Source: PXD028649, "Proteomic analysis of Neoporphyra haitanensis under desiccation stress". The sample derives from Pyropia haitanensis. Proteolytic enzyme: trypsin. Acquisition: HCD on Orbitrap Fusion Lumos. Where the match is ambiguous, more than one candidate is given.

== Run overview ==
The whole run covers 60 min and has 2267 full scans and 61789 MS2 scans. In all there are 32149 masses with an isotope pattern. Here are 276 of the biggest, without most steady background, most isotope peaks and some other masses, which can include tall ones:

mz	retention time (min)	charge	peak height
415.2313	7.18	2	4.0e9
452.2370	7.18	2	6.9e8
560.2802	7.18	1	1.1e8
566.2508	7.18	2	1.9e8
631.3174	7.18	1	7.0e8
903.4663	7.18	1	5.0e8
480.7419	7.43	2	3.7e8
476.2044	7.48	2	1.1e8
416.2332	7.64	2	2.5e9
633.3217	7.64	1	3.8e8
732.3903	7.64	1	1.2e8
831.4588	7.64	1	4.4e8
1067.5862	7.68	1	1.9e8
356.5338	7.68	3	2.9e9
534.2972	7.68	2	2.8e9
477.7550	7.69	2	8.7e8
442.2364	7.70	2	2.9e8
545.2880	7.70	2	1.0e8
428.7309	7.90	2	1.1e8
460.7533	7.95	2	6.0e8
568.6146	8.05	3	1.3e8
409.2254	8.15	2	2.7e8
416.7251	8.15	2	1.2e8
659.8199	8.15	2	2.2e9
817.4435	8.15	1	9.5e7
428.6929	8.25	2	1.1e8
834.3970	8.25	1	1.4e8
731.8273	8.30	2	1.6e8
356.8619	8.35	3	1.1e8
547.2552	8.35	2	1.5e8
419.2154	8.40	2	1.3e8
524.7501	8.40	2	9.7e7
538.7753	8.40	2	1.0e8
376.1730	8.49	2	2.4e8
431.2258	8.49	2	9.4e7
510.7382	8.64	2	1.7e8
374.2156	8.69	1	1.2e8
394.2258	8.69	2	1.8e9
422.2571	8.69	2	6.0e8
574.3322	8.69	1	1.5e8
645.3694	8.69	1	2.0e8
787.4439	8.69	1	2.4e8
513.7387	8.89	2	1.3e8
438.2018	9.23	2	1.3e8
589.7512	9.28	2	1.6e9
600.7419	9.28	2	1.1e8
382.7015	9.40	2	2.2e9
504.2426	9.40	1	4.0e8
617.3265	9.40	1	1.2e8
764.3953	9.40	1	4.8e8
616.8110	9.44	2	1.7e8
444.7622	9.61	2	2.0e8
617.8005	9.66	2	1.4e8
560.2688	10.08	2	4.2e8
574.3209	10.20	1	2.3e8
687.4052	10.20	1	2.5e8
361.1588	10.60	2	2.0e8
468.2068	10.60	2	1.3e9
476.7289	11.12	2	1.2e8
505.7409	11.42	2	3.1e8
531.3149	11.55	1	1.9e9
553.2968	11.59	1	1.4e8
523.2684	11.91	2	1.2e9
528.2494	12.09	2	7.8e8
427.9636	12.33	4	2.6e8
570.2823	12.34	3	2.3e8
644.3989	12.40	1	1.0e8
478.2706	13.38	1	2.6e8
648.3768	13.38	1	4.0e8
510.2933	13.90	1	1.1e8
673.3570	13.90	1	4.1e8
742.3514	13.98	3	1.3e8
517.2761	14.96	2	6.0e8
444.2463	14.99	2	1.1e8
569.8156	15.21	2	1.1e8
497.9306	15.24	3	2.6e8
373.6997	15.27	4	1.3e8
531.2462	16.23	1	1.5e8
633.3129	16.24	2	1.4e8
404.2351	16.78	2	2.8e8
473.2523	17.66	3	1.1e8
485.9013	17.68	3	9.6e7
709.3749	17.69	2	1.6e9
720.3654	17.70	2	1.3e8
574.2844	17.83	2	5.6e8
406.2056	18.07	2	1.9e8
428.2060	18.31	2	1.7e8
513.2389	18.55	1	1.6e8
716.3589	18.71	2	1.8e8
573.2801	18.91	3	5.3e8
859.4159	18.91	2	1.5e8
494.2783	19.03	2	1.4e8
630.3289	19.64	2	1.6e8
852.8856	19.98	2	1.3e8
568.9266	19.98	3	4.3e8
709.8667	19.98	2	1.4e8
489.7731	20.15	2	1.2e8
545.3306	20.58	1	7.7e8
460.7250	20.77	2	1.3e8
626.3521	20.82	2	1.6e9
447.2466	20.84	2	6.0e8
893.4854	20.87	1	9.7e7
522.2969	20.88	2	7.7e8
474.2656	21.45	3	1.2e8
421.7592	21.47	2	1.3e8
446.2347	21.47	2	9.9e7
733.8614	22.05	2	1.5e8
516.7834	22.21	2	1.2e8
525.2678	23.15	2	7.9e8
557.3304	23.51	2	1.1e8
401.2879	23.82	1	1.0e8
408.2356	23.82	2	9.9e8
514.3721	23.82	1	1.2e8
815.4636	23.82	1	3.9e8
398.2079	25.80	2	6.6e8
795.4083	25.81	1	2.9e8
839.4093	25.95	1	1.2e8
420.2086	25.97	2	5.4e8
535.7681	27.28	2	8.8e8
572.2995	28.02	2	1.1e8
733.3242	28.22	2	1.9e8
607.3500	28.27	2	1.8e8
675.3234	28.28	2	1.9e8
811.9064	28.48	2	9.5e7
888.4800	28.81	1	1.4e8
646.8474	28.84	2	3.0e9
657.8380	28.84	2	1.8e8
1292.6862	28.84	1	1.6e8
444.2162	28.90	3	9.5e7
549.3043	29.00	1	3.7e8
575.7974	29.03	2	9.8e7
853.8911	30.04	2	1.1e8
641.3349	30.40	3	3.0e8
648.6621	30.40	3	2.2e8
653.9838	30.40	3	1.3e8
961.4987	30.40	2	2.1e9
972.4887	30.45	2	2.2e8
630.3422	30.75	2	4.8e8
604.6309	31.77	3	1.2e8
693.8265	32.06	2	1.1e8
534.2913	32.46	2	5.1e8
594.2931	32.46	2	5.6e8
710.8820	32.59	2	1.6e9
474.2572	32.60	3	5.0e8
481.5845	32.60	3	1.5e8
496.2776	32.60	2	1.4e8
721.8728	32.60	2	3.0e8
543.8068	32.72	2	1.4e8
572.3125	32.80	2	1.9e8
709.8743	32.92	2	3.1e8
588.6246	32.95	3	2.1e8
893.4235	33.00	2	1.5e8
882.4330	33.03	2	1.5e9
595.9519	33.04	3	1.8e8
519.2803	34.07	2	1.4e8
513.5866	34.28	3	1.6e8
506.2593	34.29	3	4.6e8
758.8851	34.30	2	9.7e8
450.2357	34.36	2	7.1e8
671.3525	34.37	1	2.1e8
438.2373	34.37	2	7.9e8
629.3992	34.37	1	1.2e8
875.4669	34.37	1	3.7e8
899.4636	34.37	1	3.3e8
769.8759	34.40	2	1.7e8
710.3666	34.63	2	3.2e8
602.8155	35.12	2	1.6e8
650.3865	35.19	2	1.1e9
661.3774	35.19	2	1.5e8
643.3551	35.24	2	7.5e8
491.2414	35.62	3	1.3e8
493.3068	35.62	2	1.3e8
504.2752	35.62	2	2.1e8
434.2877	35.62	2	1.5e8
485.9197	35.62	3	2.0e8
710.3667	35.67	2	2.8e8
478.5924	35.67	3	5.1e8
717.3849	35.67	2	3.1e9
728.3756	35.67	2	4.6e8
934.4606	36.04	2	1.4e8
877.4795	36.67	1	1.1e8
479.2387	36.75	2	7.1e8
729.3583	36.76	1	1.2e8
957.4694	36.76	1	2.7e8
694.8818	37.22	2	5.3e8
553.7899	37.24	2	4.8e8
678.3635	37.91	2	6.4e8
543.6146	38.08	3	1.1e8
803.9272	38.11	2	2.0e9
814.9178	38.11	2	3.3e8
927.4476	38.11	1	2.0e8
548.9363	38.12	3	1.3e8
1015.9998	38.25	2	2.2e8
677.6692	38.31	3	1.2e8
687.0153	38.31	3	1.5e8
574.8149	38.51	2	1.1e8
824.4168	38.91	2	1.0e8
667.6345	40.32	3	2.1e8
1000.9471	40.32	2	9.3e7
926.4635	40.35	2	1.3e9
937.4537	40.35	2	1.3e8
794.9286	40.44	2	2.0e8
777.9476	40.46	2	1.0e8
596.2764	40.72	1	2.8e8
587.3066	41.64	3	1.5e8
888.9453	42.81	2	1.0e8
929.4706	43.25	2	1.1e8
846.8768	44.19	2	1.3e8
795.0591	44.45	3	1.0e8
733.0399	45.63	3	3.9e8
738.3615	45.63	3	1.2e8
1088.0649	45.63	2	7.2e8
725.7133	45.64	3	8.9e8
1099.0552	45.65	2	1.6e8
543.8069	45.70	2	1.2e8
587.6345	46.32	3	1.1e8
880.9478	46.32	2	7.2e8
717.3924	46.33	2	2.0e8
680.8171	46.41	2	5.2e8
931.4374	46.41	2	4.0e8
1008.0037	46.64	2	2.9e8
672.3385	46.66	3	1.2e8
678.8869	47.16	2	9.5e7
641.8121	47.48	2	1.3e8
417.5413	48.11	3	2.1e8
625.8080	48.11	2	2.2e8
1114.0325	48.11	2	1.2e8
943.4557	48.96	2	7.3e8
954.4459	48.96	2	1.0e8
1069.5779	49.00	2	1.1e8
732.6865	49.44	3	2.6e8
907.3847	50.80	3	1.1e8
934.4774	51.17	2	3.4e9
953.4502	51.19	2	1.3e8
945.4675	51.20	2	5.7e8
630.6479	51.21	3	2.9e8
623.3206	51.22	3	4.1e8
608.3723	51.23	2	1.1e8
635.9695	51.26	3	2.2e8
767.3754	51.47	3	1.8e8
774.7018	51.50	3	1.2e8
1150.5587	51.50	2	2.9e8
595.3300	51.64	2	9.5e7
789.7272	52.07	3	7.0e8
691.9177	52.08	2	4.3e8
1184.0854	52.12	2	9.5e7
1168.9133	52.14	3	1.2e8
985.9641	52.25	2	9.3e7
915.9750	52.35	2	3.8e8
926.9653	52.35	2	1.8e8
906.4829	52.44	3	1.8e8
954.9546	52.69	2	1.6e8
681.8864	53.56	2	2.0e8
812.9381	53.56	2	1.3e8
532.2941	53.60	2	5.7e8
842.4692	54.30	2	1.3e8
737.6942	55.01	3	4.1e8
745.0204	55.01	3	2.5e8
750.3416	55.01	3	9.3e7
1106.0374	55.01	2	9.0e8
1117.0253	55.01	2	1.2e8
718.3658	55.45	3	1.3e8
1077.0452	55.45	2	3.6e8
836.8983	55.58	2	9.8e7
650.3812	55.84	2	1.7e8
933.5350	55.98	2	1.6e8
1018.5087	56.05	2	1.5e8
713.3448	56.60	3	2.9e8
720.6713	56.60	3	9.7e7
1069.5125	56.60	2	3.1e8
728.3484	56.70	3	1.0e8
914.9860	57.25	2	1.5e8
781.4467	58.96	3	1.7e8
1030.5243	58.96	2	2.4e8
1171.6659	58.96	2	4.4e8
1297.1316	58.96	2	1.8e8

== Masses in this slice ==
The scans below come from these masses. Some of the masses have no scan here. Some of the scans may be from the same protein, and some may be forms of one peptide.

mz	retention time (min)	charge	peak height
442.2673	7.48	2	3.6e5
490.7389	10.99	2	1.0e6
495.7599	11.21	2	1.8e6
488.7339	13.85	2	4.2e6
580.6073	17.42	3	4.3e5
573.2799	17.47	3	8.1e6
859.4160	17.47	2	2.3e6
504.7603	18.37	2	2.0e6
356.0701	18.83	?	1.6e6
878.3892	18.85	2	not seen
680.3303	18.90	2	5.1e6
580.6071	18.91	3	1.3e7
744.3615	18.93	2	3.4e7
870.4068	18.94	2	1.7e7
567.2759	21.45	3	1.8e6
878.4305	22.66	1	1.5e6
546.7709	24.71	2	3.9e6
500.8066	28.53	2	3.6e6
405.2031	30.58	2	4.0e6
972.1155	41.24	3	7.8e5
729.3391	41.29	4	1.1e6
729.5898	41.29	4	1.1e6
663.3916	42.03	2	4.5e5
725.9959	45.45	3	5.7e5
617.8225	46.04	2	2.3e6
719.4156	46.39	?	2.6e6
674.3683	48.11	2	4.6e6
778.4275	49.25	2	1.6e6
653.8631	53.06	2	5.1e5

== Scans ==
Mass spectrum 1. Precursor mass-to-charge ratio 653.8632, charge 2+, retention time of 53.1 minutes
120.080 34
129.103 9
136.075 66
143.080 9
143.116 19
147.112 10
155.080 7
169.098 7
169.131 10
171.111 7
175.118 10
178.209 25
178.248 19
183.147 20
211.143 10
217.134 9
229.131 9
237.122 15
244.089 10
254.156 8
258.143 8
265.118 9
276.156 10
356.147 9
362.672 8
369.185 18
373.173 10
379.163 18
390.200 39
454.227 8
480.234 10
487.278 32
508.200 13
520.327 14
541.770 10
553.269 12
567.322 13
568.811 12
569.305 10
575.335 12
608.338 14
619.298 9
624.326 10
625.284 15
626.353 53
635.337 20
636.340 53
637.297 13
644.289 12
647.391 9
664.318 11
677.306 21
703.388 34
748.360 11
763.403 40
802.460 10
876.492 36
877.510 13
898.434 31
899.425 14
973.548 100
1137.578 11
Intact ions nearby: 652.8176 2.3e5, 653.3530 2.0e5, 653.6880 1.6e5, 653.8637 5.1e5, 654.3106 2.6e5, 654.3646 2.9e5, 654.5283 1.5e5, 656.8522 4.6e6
Peak identities:
immonium F 120.08
immonium Y 136.08
a2 143.12
b2 171.11
y1 175.12
int. PLQD 454.23
y8(2+) 487.28
y4 520.33
y9(2+) 568.81
y6 763.40
y7 876.49
y8 973.55
Match: GIYPLQDVFVR (99%)
From: Uncharacterized protein (I4F81_004530, A0ACC3BW64, Pyropia yezoensis)

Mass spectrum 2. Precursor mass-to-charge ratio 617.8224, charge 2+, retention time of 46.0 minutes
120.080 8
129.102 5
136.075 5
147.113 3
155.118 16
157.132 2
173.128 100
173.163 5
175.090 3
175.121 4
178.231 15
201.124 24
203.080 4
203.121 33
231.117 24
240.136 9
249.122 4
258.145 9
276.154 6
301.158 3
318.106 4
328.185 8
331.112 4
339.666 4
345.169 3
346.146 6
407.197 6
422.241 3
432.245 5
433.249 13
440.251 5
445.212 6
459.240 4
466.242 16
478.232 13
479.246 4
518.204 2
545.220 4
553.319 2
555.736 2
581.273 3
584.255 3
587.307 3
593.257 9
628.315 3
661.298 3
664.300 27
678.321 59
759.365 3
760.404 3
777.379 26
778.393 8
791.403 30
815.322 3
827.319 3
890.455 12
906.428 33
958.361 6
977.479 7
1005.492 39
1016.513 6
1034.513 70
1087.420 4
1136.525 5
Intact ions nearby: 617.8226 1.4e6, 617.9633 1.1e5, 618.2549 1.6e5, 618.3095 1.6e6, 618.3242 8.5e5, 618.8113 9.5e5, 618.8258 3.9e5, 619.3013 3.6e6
Peak identities:
y1-H2O 129.10
y1 147.11
a2 173.13
b2 201.12
b3-H2O 240.14
b3 258.15
y2 276.15
y3 407.20
b5-H2O 440.25
y4 478.23
y5 593.26
y6 664.30
y7-H2O 759.37
y7 777.38
y8 890.46
y10-H2O 1016.51
y10 1034.51
Match: TVGSLIADAMEK (99%)
From: Uncharacterized protein (I4F81_002477, A0ACC3BPP5, Pyropia yezoensis)

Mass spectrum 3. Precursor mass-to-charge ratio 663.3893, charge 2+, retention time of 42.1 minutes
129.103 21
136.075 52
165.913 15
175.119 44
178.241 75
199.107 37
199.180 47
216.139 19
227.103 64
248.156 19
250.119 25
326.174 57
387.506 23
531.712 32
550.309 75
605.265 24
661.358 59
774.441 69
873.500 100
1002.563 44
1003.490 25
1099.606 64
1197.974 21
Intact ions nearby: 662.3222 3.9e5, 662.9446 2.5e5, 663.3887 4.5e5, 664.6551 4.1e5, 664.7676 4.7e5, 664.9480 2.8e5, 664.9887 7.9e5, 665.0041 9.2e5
Peak identities:
y1-H2O 129.10
a2 199.18
int. PE 227.10
y2 248.16
int. PEV 326.17
y10(2+) 550.31
y6 661.36
y7 774.44
y8 873.50
y9 1002.56
y10 1099.61
Match: LIPEVIGNEITK (99%)
From: Uncharacterized protein (I4F81_004530, A0ACC3BW64, Pyropia yezoensis)

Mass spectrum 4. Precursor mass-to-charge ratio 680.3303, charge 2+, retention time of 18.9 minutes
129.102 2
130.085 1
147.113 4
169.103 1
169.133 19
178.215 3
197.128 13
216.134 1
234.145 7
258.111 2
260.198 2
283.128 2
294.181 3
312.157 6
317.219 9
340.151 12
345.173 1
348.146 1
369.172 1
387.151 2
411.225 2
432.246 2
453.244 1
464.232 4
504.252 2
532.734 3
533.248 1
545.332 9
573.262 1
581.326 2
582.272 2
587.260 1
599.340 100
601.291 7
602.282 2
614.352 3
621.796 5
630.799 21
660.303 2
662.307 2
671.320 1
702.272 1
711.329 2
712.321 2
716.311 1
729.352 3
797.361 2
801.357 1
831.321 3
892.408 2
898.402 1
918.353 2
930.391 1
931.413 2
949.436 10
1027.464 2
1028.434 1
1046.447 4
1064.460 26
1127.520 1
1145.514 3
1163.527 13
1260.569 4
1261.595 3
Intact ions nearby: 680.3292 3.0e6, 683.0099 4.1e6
Peak identities:
y1-H2O 129.10
y1-NH3 130.09
y1 147.11
a2 169.13
b2 197.13
y2-H2O 216.13
y2 234.15
int. PVD 312.16
y3-H2O 345.17
b4 411.23
y4 464.23
y9(2+) 532.73
y10-H2O(2+) 573.26
y10(2+) 582.27
y5 601.29
y11-H2O(2+) 621.80
y11(2+) 630.80
prec-H2O(2+) 671.32
y6-H2O 711.33
y6-NH3 712.32
y6 729.35
y7 892.41
y8-H2O 931.41
y8 949.44
y9-H2O 1046.45
y9 1064.46
y10-H2O 1145.51
y10 1163.53
y11 1260.57
Match: VPVDGYQHTESK (99%)
From: Uncharacterized protein (I4F81_006699, A0ACC3C1X9, Pyropia yezoensis)

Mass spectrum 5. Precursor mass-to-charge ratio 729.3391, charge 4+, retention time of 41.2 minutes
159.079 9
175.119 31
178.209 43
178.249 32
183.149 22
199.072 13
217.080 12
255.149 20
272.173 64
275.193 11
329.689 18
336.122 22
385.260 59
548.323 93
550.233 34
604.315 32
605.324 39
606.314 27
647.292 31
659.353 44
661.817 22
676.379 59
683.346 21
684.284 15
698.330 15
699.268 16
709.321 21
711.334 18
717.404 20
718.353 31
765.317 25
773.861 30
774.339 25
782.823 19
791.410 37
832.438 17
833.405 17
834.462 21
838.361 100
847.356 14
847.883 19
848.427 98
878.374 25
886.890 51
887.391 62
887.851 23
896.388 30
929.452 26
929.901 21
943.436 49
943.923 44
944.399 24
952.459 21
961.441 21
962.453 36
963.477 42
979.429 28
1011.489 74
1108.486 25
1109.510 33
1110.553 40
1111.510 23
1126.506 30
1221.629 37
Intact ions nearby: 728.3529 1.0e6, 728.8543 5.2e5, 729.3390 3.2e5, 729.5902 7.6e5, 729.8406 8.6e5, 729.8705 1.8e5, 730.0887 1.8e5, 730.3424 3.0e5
Peak identities:
y1 175.12
a2 217.08
y2-NH3 255.15
y2 272.17
int. YGD 336.12
y3 385.26
y4 548.32
y5-NH3 659.35
y5 676.38
b13-H2O(2+) 709.32
b14-NH3(2+) 774.34
b14(2+) 782.82
y6 791.41
b15-H2O(2+) 838.36
b15(2+) 847.36
y7 848.43
b8-H2O 878.37
b16-H2O(2+) 886.89
b16-H2O(2+)+i 887.39
b8 896.39
b17-H2O(2+) 943.44
b17-NH3(2+) 943.92
b9-H2O 979.43
y8 1011.49
y10 1221.63
Match: EDANDTHLTFPGHEEPIYGDQYLPR (90%)
From: Uncharacterized protein (I4F81_005190, A0ACC3BXJ3, Pyropia yezoensis)

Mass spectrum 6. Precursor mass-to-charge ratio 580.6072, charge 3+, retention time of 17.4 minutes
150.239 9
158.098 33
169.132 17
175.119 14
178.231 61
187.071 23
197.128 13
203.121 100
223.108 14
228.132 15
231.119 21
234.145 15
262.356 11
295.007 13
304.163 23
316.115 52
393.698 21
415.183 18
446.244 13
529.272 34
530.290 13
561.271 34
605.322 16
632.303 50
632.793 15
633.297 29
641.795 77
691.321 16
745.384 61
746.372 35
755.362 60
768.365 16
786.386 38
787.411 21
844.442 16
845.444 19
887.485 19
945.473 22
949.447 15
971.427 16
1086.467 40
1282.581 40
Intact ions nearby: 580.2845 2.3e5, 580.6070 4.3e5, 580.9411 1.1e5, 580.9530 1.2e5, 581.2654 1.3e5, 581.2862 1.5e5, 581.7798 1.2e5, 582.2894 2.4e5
Peak identities:
a2 203.12
b2 231.12
y2 234.15
y11-H2O(2+) 632.79
y11(2+) 641.80
y12(2+) 691.32
y14(2+) 755.36
y8 971.43
y9 1086.47
y11 1282.58
Match: MVGAVPVDGYQHTESK plus a sodium ion in place of a proton (+21.982 Da), site not determined (40%)
From: Uncharacterized protein (I4F81_006699, A0ACC3C1X9, Pyropia yezoensis), if the peptide is right

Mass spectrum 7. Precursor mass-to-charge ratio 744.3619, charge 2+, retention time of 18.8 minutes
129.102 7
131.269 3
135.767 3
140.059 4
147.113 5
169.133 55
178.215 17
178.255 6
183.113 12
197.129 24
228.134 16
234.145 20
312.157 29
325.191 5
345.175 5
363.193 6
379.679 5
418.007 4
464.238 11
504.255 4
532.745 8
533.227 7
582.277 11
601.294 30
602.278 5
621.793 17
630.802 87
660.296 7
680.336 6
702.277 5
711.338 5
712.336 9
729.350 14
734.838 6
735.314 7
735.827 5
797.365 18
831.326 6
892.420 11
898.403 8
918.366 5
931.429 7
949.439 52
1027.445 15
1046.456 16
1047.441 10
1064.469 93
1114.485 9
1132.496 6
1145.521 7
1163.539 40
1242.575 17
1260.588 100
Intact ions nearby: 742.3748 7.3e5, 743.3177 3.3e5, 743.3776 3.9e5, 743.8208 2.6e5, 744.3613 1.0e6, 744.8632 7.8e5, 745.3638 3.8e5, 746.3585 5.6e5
Compared with scan 4, this peptide measures about 128.06 Da heavier. The two peak together, so the shorter may have broken off the longer in the ion source. Shared peaks include scan 4's y7, y8, y9, y9(2+), y10, y10(2+), y11 and y11(2+). Moved by the same mass: scan 4's b2 to 325.19 (b4 here).
Peak identities:
y1-H2O 129.10
y1 147.11
int. VP-CO 169.13
int. VP 197.13
b3 228.13
y2 234.15
int. PVD 312.16
b4 325.19
y3-H2O 345.18
y3 363.19
y4 464.24
y9(2+) 532.75
y10(2+) 582.28
y5 601.29
y11-H2O(2+) 621.79
y11(2+) 630.80
y12(2+) 680.34
y6-H2O 711.34
y6-NH3 712.34
y6 729.35
y7 892.42
y8-H2O 931.43
y8 949.44
y9-H2O 1046.46
y9-NH3 1047.44
y9 1064.47
y10-H2O 1145.52
y10 1163.54
y11-H2O 1242.58
y11 1260.59
Match: GAVPVDGYQHTESK (99%)
From: Uncharacterized protein (I4F81_006699, A0ACC3C1X9, Pyropia yezoensis)

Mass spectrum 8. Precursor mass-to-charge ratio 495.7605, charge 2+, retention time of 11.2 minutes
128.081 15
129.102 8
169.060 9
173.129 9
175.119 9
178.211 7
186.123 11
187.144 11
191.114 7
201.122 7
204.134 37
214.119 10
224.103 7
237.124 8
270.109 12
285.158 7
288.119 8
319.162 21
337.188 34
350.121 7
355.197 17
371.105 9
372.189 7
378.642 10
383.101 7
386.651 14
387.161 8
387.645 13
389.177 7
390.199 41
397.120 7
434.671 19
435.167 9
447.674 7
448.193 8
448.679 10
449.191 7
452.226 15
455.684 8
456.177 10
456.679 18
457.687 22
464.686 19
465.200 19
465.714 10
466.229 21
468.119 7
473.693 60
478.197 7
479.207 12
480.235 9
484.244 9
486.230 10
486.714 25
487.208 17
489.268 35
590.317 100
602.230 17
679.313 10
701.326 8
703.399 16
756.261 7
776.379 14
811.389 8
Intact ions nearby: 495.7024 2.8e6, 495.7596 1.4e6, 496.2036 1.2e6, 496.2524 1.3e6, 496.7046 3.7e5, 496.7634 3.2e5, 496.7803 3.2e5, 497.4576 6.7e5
Peak identities:
y1-H2O 129.10
b2-H2O 169.06
y2-H2O 186.12
y2 204.13
b3-H2O 270.11
b3 288.12
y3 319.16
y4-H2O 372.19
y4 390.20
b5-H2O 484.24
y5 489.27
y6 590.32
y7 703.40
Match: EGTITVADGK (99%)
From: Uncharacterized protein (I4F81_002477, A0ACC3BPP5, Pyropia yezoensis)

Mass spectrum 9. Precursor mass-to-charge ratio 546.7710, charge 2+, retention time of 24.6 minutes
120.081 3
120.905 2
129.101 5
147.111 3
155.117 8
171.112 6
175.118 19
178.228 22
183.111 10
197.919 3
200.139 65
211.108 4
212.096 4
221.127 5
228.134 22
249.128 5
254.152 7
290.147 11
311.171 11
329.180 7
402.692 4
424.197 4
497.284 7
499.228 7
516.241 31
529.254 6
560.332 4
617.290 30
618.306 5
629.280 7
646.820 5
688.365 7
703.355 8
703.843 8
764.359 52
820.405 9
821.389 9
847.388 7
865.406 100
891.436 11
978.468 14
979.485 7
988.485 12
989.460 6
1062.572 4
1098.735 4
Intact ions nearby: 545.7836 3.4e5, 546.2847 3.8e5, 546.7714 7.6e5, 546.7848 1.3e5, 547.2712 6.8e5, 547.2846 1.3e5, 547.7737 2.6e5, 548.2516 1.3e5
Peak identities:
immonium F 120.08
y1 175.12
a2 200.14
b2-NH3 211.11
b2 228.13
y2 290.15
b3-H2O 311.17
b3 329.18
y7-H2O(2+) 424.20
y4 516.24
y5 617.29
y6 764.36
y7-H2O 847.39
y7 865.41
Match: NLTFTPEDR (99%)
From: Uncharacterized protein (I4F81_012889, A0ACC3CKA9, Pyropia yezoensis)

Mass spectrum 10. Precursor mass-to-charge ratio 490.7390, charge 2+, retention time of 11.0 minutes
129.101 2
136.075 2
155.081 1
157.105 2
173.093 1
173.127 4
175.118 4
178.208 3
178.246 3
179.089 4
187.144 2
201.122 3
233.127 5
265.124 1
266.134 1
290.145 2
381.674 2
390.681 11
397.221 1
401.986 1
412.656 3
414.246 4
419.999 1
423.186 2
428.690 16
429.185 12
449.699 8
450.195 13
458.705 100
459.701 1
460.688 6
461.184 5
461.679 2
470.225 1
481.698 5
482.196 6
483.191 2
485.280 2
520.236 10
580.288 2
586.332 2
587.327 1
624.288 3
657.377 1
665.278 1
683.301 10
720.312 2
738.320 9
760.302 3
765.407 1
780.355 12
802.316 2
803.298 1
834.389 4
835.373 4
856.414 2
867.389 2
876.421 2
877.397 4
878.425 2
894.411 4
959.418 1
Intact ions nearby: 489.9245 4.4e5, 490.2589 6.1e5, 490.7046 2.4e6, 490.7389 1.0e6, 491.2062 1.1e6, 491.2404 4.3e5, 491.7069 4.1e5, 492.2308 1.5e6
Peak identities:
immonium Y 136.08
a2 173.13
y1 175.12
b2 201.12
y2 290.15
y6-H2O(2+) 381.67
y6(2+) 390.68
y4 520.24
y5-H2O 665.28
y5 683.30
y6 780.36
y7 867.39
Match: ISPYTEDR (99%)
From: Uncharacterized protein (I4F81_012889, A0ACC3CKA9, Pyropia yezoensis)

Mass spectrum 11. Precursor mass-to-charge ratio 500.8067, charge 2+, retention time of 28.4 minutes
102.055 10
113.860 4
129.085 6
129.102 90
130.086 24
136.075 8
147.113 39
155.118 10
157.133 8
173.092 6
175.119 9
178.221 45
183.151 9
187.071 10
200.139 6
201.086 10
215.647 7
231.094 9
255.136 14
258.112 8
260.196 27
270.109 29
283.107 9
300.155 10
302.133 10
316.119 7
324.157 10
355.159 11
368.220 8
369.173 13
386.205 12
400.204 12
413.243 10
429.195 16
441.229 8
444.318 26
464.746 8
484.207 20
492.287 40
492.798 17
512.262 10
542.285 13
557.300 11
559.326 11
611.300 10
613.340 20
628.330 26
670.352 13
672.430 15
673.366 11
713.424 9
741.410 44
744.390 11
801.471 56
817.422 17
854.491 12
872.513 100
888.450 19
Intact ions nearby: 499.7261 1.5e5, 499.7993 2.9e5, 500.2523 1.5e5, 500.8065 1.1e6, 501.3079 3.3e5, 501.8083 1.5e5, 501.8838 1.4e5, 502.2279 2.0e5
Peak identities: none made
Match: no peptide assigned

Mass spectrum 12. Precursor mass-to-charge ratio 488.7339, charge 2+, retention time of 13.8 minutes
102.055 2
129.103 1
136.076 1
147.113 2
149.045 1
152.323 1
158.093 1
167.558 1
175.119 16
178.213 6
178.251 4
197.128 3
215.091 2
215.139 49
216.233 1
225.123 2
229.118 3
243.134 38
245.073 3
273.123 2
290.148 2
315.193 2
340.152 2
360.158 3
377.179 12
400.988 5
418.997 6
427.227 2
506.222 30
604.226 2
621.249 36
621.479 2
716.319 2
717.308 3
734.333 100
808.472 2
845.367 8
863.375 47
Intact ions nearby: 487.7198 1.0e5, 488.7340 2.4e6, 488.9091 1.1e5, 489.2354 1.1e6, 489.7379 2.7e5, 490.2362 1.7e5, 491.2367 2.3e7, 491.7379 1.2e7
Peak identities:
immonium E 102.06
y1-NH3 158.09
y1 175.12
a2 215.14
b2-H2O 225.12
int. LD 229.12
b2 243.13
y2-NH3 273.12
y2 290.15
y3 377.18
y4 506.22
y5-NH3 604.23
y5 621.25
y6-H2O 716.32
y6-NH3 717.31
y6 734.33
y7-H2O 845.37
y7 863.38
Match: IELDESDR (99%)
From: Uncharacterized protein (I4F81_007021, A0ACC3C2X0, Pyropia yezoensis)

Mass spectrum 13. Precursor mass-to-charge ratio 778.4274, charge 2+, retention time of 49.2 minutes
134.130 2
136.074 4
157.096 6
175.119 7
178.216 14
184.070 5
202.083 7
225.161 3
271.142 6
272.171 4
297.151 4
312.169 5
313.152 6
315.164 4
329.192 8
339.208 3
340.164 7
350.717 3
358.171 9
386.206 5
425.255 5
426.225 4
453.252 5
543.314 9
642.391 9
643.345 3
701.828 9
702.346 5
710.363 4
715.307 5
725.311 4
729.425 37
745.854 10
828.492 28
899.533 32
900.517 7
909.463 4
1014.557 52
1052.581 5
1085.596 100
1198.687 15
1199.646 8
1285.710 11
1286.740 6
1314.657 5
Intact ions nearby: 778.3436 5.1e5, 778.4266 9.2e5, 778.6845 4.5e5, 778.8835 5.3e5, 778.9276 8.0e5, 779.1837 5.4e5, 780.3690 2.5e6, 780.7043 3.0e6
Peak identities:
b2 157.10
y1 175.12
int. NS-H2O 184.07
int. NS 202.08
b3 271.14
y2 272.17
y3-NH3 312.17
int. NSL 315.16
y3 329.19
b4-H2O 340.16
b4 358.17
int. NSLA 386.21
y4-NH3 425.26
b5-H2O 453.25
y6 642.39
y7 729.43
y8 828.49
y9 899.53
y10 1014.56
y11 1085.60
y12 1198.69
y13 1285.71
Match: GVNSLADAVSVTLGPR (99%)
From: Uncharacterized protein (I4F81_002477, A0ACC3BPP5, Pyropia yezoensis)

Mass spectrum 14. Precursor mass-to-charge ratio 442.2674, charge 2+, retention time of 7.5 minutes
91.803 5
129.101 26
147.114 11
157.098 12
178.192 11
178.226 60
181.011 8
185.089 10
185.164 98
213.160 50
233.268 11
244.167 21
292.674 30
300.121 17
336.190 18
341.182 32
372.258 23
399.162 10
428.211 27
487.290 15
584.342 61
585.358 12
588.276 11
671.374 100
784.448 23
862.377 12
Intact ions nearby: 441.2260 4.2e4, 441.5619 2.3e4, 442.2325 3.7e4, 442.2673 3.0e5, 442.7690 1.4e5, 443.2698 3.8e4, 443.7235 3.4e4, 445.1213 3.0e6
Peak identities:
y1-H2O 129.10
y1 147.11
a2 185.16
b2 213.16
y2 244.17
y5(2+) 292.67
int. SPD 300.12
y6(2+) 336.19
int. PDK 341.18
y3 372.26
y4 487.29
y5 584.34
y6 671.37
y7 784.45
Match: VLSPDKPK (99%)
From: Uncharacterized protein (I4F81_005190, A0ACC3BXJ3, Pyropia yezoensis)

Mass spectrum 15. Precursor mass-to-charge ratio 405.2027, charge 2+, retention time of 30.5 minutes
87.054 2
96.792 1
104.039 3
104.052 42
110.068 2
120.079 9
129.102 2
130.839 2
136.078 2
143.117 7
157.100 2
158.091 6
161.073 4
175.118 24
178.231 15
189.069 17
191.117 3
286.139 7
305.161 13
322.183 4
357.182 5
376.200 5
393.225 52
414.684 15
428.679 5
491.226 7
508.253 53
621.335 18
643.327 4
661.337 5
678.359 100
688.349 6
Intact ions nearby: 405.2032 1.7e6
Peak identities:
immonium M 104.05
immonium F 120.08
y1-NH3 158.09
a2 161.07
y1 175.12
b2 189.07
int. GID 286.14
y2-NH3 305.16
y2 322.18
y3-NH3 376.20
y3 393.23
y4-NH3 491.23
y4 508.25
y5 621.34
y6-NH3 661.34
y6 678.36
Match: MGIDAFR (99%)
From: Uncharacterized protein (I4F81_005190, A0ACC3BXJ3, Pyropia yezoensis)

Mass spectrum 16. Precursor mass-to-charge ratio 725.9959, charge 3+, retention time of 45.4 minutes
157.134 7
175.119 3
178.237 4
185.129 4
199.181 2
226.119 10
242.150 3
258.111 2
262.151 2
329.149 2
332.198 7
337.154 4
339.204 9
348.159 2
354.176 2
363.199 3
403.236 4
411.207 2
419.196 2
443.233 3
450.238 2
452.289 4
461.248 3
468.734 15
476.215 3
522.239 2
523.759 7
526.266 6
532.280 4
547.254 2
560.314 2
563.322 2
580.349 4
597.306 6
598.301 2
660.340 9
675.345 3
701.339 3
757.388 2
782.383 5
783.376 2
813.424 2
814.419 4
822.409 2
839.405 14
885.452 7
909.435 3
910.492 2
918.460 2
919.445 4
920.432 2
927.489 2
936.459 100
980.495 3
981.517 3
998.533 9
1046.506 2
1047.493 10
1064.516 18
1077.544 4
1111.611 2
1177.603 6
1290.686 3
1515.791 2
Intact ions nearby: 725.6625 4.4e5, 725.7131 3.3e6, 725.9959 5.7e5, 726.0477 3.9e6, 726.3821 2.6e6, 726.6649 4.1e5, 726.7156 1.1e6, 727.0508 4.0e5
Peak identities:
y1 175.12
y5-H2O 443.23
y5 461.25
y6 560.31
y7 675.35
y8 822.41
y9 909.44
y10 980.50
y11 1077.54
Match: ATDTSAM(ox)DFAAPASFDVAASGR at M+1 (90%)
From: Uncharacterized protein (I4F81_007021, A0ACC3C2X0, Pyropia yezoensis)

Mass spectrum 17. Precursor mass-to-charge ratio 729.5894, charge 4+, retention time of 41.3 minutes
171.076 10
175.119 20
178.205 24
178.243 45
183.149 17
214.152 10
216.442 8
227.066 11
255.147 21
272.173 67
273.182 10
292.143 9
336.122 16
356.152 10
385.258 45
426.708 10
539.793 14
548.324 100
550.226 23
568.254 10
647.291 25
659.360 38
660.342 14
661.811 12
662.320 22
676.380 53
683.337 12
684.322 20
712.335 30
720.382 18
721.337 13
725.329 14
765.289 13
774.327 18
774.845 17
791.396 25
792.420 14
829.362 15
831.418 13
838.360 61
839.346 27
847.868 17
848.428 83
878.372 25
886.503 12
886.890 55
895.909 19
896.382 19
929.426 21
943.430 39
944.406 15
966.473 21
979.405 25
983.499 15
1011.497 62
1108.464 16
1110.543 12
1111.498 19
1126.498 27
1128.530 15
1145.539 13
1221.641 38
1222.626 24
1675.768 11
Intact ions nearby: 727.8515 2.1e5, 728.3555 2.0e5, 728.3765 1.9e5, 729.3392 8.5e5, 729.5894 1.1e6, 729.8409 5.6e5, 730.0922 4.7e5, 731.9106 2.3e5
Peak identities:
y1 175.12
b2-H2O 227.07
y2-NH3 255.15
y2 272.17
int. PGH 292.14
int. YGD 336.12
y3 385.26
y4 548.32
int. PGHEE 550.23
y5-NH3 659.36
y5 676.38
b7-H2O 765.29
b14-NH3(2+) 774.33
y6 791.40
y7-NH3 831.42
b15-H2O(2+) 838.36
y7 848.43
b8-H2O 878.37
b16-H2O(2+) 886.89
b8 896.38
b17-H2O(2+) 943.43
b9-H2O 979.41
y8 1011.50
b10-H2O 1126.50
y10 1221.64
Match: EDANDTHLTFPGHEEPIYGDQYLPR at M+1 (90%)
From: Uncharacterized protein (I4F81_005190, A0ACC3BXJ3, Pyropia yezoensis)

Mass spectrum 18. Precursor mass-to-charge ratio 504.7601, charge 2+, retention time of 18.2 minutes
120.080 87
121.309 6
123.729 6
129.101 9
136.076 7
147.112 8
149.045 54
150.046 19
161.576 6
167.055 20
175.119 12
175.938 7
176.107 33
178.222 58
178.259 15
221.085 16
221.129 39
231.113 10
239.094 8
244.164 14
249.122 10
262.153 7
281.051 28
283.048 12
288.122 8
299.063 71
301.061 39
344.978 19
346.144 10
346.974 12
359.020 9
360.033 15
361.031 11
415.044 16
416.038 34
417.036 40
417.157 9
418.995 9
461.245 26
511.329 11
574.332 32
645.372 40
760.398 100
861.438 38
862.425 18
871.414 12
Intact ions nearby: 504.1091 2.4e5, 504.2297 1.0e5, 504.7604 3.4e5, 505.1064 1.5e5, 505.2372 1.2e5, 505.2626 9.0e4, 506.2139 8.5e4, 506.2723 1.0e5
Peak identities:
immonium F 120.08
y1 175.12
a2 221.13
b2-H2O 231.11
b2 249.12
b3-H2O 346.14
y4 461.25
y5 574.33
y6 645.37
y7 760.40
y8 861.44
Match: FTDALNATR (99%)
From: Uncharacterized protein (I4F81_002477, A0ACC3BPP5, Pyropia yezoensis)

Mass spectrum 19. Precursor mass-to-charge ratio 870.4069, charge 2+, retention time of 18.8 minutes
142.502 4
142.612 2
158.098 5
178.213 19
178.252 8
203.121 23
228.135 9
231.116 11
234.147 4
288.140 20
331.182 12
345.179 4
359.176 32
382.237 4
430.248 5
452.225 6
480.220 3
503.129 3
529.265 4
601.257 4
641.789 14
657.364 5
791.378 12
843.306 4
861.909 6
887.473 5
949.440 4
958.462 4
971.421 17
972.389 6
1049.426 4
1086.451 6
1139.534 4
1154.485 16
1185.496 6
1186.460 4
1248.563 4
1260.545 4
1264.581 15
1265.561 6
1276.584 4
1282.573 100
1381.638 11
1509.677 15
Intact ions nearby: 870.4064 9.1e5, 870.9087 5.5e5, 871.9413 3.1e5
Compared with scan 4, this peptide measures about 380.15 Da heavier. The peaks in common include that scan's y2 and y8. Moved by the same mass: scan 4's b4 to 791.38 (b8 here).
Peak identities:
a2 203.12
int. VGA 228.14
b2 231.12
y2 234.15
b3 288.14
a4 331.18
y3-H2O 345.18
b4 359.18
y11(2+) 641.79
b8 791.38
prec-NH3(2+) 861.91
y8 949.44
y9 1086.45
b11 1139.53
y11-H2O 1264.58
y11-NH3 1265.56
b12 1276.58
y11 1282.57
y12 1381.64
y14 1509.68
Match: MVGAVPVDGYQHTESK and a sodium ion in place of a proton (+21.982 Da), position not fixed by the fragments (90%)
From: Uncharacterized protein (I4F81_006699, A0ACC3C1X9, Pyropia yezoensis)

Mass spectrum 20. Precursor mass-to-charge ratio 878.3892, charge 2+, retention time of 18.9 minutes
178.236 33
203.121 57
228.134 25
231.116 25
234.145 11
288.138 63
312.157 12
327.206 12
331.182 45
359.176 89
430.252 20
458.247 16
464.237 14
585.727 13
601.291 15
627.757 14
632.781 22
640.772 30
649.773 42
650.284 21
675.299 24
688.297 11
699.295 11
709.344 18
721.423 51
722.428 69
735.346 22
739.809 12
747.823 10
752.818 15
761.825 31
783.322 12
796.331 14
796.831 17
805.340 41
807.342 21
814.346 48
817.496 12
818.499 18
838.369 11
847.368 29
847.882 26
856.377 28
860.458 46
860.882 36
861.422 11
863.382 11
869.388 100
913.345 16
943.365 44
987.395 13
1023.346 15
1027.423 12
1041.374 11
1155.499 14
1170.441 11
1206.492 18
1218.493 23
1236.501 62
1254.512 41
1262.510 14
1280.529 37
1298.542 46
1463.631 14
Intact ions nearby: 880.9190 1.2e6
Relative to scan 19, this peptide measures about 15.96 Da heavier. The peaks in common include that scan's b2, b3, b4 and y2. Moved by the same mass, divided by the ion's charge: that scan's b8 to 807.34, b11 to 1155.50, y11 to 1298.54, y11(2+) to 649.77.
Peak identities:
a2 203.12
int. VGA 228.13
b2 231.12
y2 234.15
b3 288.14
int. VGAV 327.21
a4 331.18
b4 359.18
a5 430.25
b5 458.25
y4 464.24
y5 601.29
y11-H2O(2+) 640.77
y11(2+) 649.77
b13-H2O(2+) 688.30
y12(2+) 699.30
b14-H2O(2+) 752.82
b14(2+) 761.83
b15-H2O(2+) 796.33
b15-NH3(2+) 796.83
b15(2+) 805.34
b8 807.34
prec-H2O(2+) 869.39
b10 1027.42
b11 1155.50
y11-H2O 1280.53
y11 1298.54
Match: MVGAVPVDGYQHTESK and a calcium ion in place of two protons (+37.947 Da), position not fixed by the fragments (90%)
From: Uncharacterized protein (I4F81_006699, A0ACC3C1X9, Pyropia yezoensis)

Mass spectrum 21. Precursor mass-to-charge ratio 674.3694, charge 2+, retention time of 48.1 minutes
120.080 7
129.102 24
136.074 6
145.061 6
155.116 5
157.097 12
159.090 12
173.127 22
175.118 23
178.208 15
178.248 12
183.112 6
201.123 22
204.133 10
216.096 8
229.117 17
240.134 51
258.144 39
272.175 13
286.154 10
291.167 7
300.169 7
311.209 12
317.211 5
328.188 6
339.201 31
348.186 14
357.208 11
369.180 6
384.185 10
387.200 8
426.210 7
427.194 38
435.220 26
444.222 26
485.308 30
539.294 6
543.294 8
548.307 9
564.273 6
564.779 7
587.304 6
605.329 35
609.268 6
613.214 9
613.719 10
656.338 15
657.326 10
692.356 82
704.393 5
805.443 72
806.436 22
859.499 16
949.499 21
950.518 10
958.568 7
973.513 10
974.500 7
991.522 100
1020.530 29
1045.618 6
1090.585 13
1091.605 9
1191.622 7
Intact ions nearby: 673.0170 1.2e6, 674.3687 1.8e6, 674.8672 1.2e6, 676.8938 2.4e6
Peak identities:
a2 129.10
int. SG 145.06
b2 157.10
immonium W 159.09
int. VT-CO 173.13
int. VT-H2O 183.11
int. VT 201.12
y2 204.13
b3-H2O 240.13
b3 258.14
int. WL-CO 272.18
int. VW 286.15
y3 291.17
int. WL 300.17
b4-H2O 339.20
y4 348.19
b4 357.21
int. TVW 387.20
y5 435.22
int. WLSG 444.22
b5 543.29
y6 548.31
y7-H2O 587.30
y7 605.33
y8 692.36
y9 805.44
y10-H2O 973.51
y10-NH3 974.50
y10 991.52
y11 1090.59
y12 1191.62
Match: GVTVWLSGLSGSGK (99%)
From: Uncharacterized protein (I4F81_012889, A0ACC3CKA9, Pyropia yezoensis)

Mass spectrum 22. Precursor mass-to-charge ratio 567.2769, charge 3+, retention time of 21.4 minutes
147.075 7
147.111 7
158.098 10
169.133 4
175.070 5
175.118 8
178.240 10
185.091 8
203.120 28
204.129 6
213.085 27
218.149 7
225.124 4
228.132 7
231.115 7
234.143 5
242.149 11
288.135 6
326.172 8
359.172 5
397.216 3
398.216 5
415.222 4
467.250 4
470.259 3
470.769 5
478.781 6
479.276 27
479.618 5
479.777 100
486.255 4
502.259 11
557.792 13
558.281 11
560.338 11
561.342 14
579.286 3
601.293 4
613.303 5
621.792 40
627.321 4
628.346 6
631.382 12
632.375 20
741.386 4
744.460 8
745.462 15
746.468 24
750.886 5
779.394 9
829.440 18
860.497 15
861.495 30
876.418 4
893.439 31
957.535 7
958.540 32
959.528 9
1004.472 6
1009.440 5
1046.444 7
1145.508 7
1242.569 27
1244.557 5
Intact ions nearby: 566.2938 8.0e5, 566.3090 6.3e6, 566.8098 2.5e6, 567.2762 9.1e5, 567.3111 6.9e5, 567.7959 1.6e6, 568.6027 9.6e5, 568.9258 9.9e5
Compared with scan 19, the neutral mass is about 39.99 Da lighter. Shared peaks include scan 19's b2, b3, b4 and y2. Moved by the same mass, divided by the ion's charge: scan 19's y9 to 1046.44, y11 to 1242.57, y11(2+) to 621.79.
Peak identities:
y1 147.11
a2 203.12
b2 231.12
y2 234.14
b3 288.14
b4 359.17
y5 601.29
y11(2+) 621.79
y9 1046.44
y10 1145.51
y11 1242.57
Match: MVGAVPVD(-h2o)GYQHTESK (70%); else MVGAVPVDGYQHT(-h2o)ESK (10%)
From: Uncharacterized protein (I4F81_006699, A0ACC3C1X9, Pyropia yezoensis), if the peptide is right

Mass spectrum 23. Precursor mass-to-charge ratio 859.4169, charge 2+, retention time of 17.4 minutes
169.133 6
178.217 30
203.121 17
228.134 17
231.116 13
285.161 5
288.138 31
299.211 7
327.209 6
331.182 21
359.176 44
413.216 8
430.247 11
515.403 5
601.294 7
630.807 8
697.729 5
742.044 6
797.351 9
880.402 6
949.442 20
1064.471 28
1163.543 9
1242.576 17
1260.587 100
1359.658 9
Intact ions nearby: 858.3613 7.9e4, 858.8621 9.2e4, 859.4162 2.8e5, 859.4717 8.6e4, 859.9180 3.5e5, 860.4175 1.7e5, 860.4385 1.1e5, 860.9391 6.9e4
Compared with scan 19, the neutral mass is about 21.98 Da lighter. The peaks in common include that scan's b2, b3, b4 and y8. Shifted by that mass, divided by the ion's charge: scan 19's y9 to 1064.47, y11 to 1260.59, y11(2+) to 630.81, y12 to 1359.66.
Peak identities:
a2 203.12
int. VGA 228.13
b2 231.12
b3 288.14
a4 331.18
b4 359.18
y5 601.29
y11(2+) 630.81
y8 949.44
y9 1064.47
y10 1163.54
y11-H2O 1242.58
y11 1260.59
y12 1359.66
Match: MVGAVPVDGYQHTESK (99%)
From: Uncharacterized protein (I4F81_006699, A0ACC3C1X9, Pyropia yezoensis)

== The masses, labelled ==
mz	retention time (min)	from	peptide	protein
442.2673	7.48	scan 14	VLSPDKPK	Uncharacterized protein (A0ACC3BXJ3)
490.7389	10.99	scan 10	ISPYTEDR	Uncharacterized protein (A0ACC3CKA9)
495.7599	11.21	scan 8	EGTITVADGK	Uncharacterized protein (A0ACC3BPP5)
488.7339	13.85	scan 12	IELDESDR	Uncharacterized protein (A0ACC3C2X0)
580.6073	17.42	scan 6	MVGAVPVDGYQHTESK + a sodium ion in place of a proton (+21.982 Da) (site open) (only a guess)	Uncharacterized protein (A0ACC3C1X9), if the peptide is right
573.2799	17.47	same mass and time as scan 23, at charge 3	MVGAVPVDGYQHTESK	Uncharacterized protein (A0ACC3C1X9)
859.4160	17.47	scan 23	MVGAVPVDGYQHTESK	Uncharacterized protein (A0ACC3C1X9)
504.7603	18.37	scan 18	FTDALNATR	Uncharacterized protein (A0ACC3BPP5)
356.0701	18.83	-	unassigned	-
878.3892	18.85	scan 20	MVGAVPVDGYQHTESK, carrying a calcium ion in place of two protons (+37.947 Da) at an undetermined site	Uncharacterized protein (A0ACC3C1X9)
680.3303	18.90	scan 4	VPVDGYQHTESK	Uncharacterized protein (A0ACC3C1X9)
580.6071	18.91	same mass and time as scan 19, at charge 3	MVGAVPVDGYQHTESK and a sodium ion in place of a proton (+21.982 Da), position not fixed by the fragments	Uncharacterized protein (A0ACC3C1X9)
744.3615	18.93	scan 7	GAVPVDGYQHTESK	Uncharacterized protein (A0ACC3C1X9)
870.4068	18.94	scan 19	MVGAVPVDGYQHTESK, carrying a sodium ion in place of a proton (+21.982 Da) at an undetermined site	Uncharacterized protein (A0ACC3C1X9)
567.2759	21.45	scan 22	MVGAVPVD(-h2o)GYQHTESK (uncertain)	Uncharacterized protein (A0ACC3C1X9), if the peptide is right
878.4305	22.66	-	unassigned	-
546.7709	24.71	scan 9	NLTFTPEDR	Uncharacterized protein (A0ACC3CKA9)
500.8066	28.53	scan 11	unassigned	-
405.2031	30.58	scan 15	MGIDAFR	Uncharacterized protein (A0ACC3BXJ3)
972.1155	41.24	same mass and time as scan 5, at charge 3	EDANDTHLTFPGHEEPIYGDQYLPR	Uncharacterized protein (A0ACC3BXJ3)
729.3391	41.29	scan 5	EDANDTHLTFPGHEEPIYGDQYLPR	Uncharacterized protein (A0ACC3BXJ3)
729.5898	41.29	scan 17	EDANDTHLTFPGHEEPIYGDQYLPR at M+1	Uncharacterized protein (A0ACC3BXJ3)
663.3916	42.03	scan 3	LIPEVIGNEITK	Uncharacterized protein (A0ACC3BW64)
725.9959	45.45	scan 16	ATDTSAM(ox)DFAAPASFDVAASGR at M+1	Uncharacterized protein (A0ACC3C2X0)
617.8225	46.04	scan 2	TVGSLIADAMEK	Uncharacterized protein (A0ACC3BPP5)
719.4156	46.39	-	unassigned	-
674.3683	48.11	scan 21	GVTVWLSGLSGSGK	Uncharacterized protein (A0ACC3CKA9)
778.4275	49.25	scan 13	GVNSLADAVSVTLGPR	Uncharacterized protein (A0ACC3BPP5)
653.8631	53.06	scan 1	GIYPLQDVFVR	Uncharacterized protein (A0ACC3BW64)

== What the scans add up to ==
- Scans 1 and 3: 2 peptides of Uncharacterized protein (I4F81_004530, A0ACC3BW64, Pyropia yezoensis). These scans cover residues 168-179 and 183-193 of its 243 residues.
- Scans 2, 8, 13 and 18: 4 peptides of Uncharacterized protein (I4F81_002477, A0ACC3BPP5, Pyropia yezoensis). These scans cover residues 50-65, 188-199, 203-212 and 427-435 of its 591 residues.
- Scans 4, 7, 19, 20 and 23: 3 peptides of Uncharacterized protein (I4F81_006699, A0ACC3C1X9, Pyropia yezoensis). These scans cover residues 172-187 of its 226 residues. Scans 6 and 22 may belong here too.
- Scans 5, 14, 15 and 17: 3 peptides of Uncharacterized protein (I4F81_005190, A0ACC3BXJ3, Pyropia yezoensis). These scans cover residues 38-45, 245-269 and 371-377 of its 629 residues.
- Scans 9, 10 and 21: 3 peptides of Uncharacterized protein (I4F81_012889, A0ACC3CKA9, Pyropia yezoensis). These scans cover residues 25-38, 71-79 and 105-112 of its 233 residues.
- Scans 12 and 16: 2 peptides of Uncharacterized protein (I4F81_007021, A0ACC3C2X0, Pyropia yezoensis). These scans cover residues 35-56 and 73-80 of its 132 residues.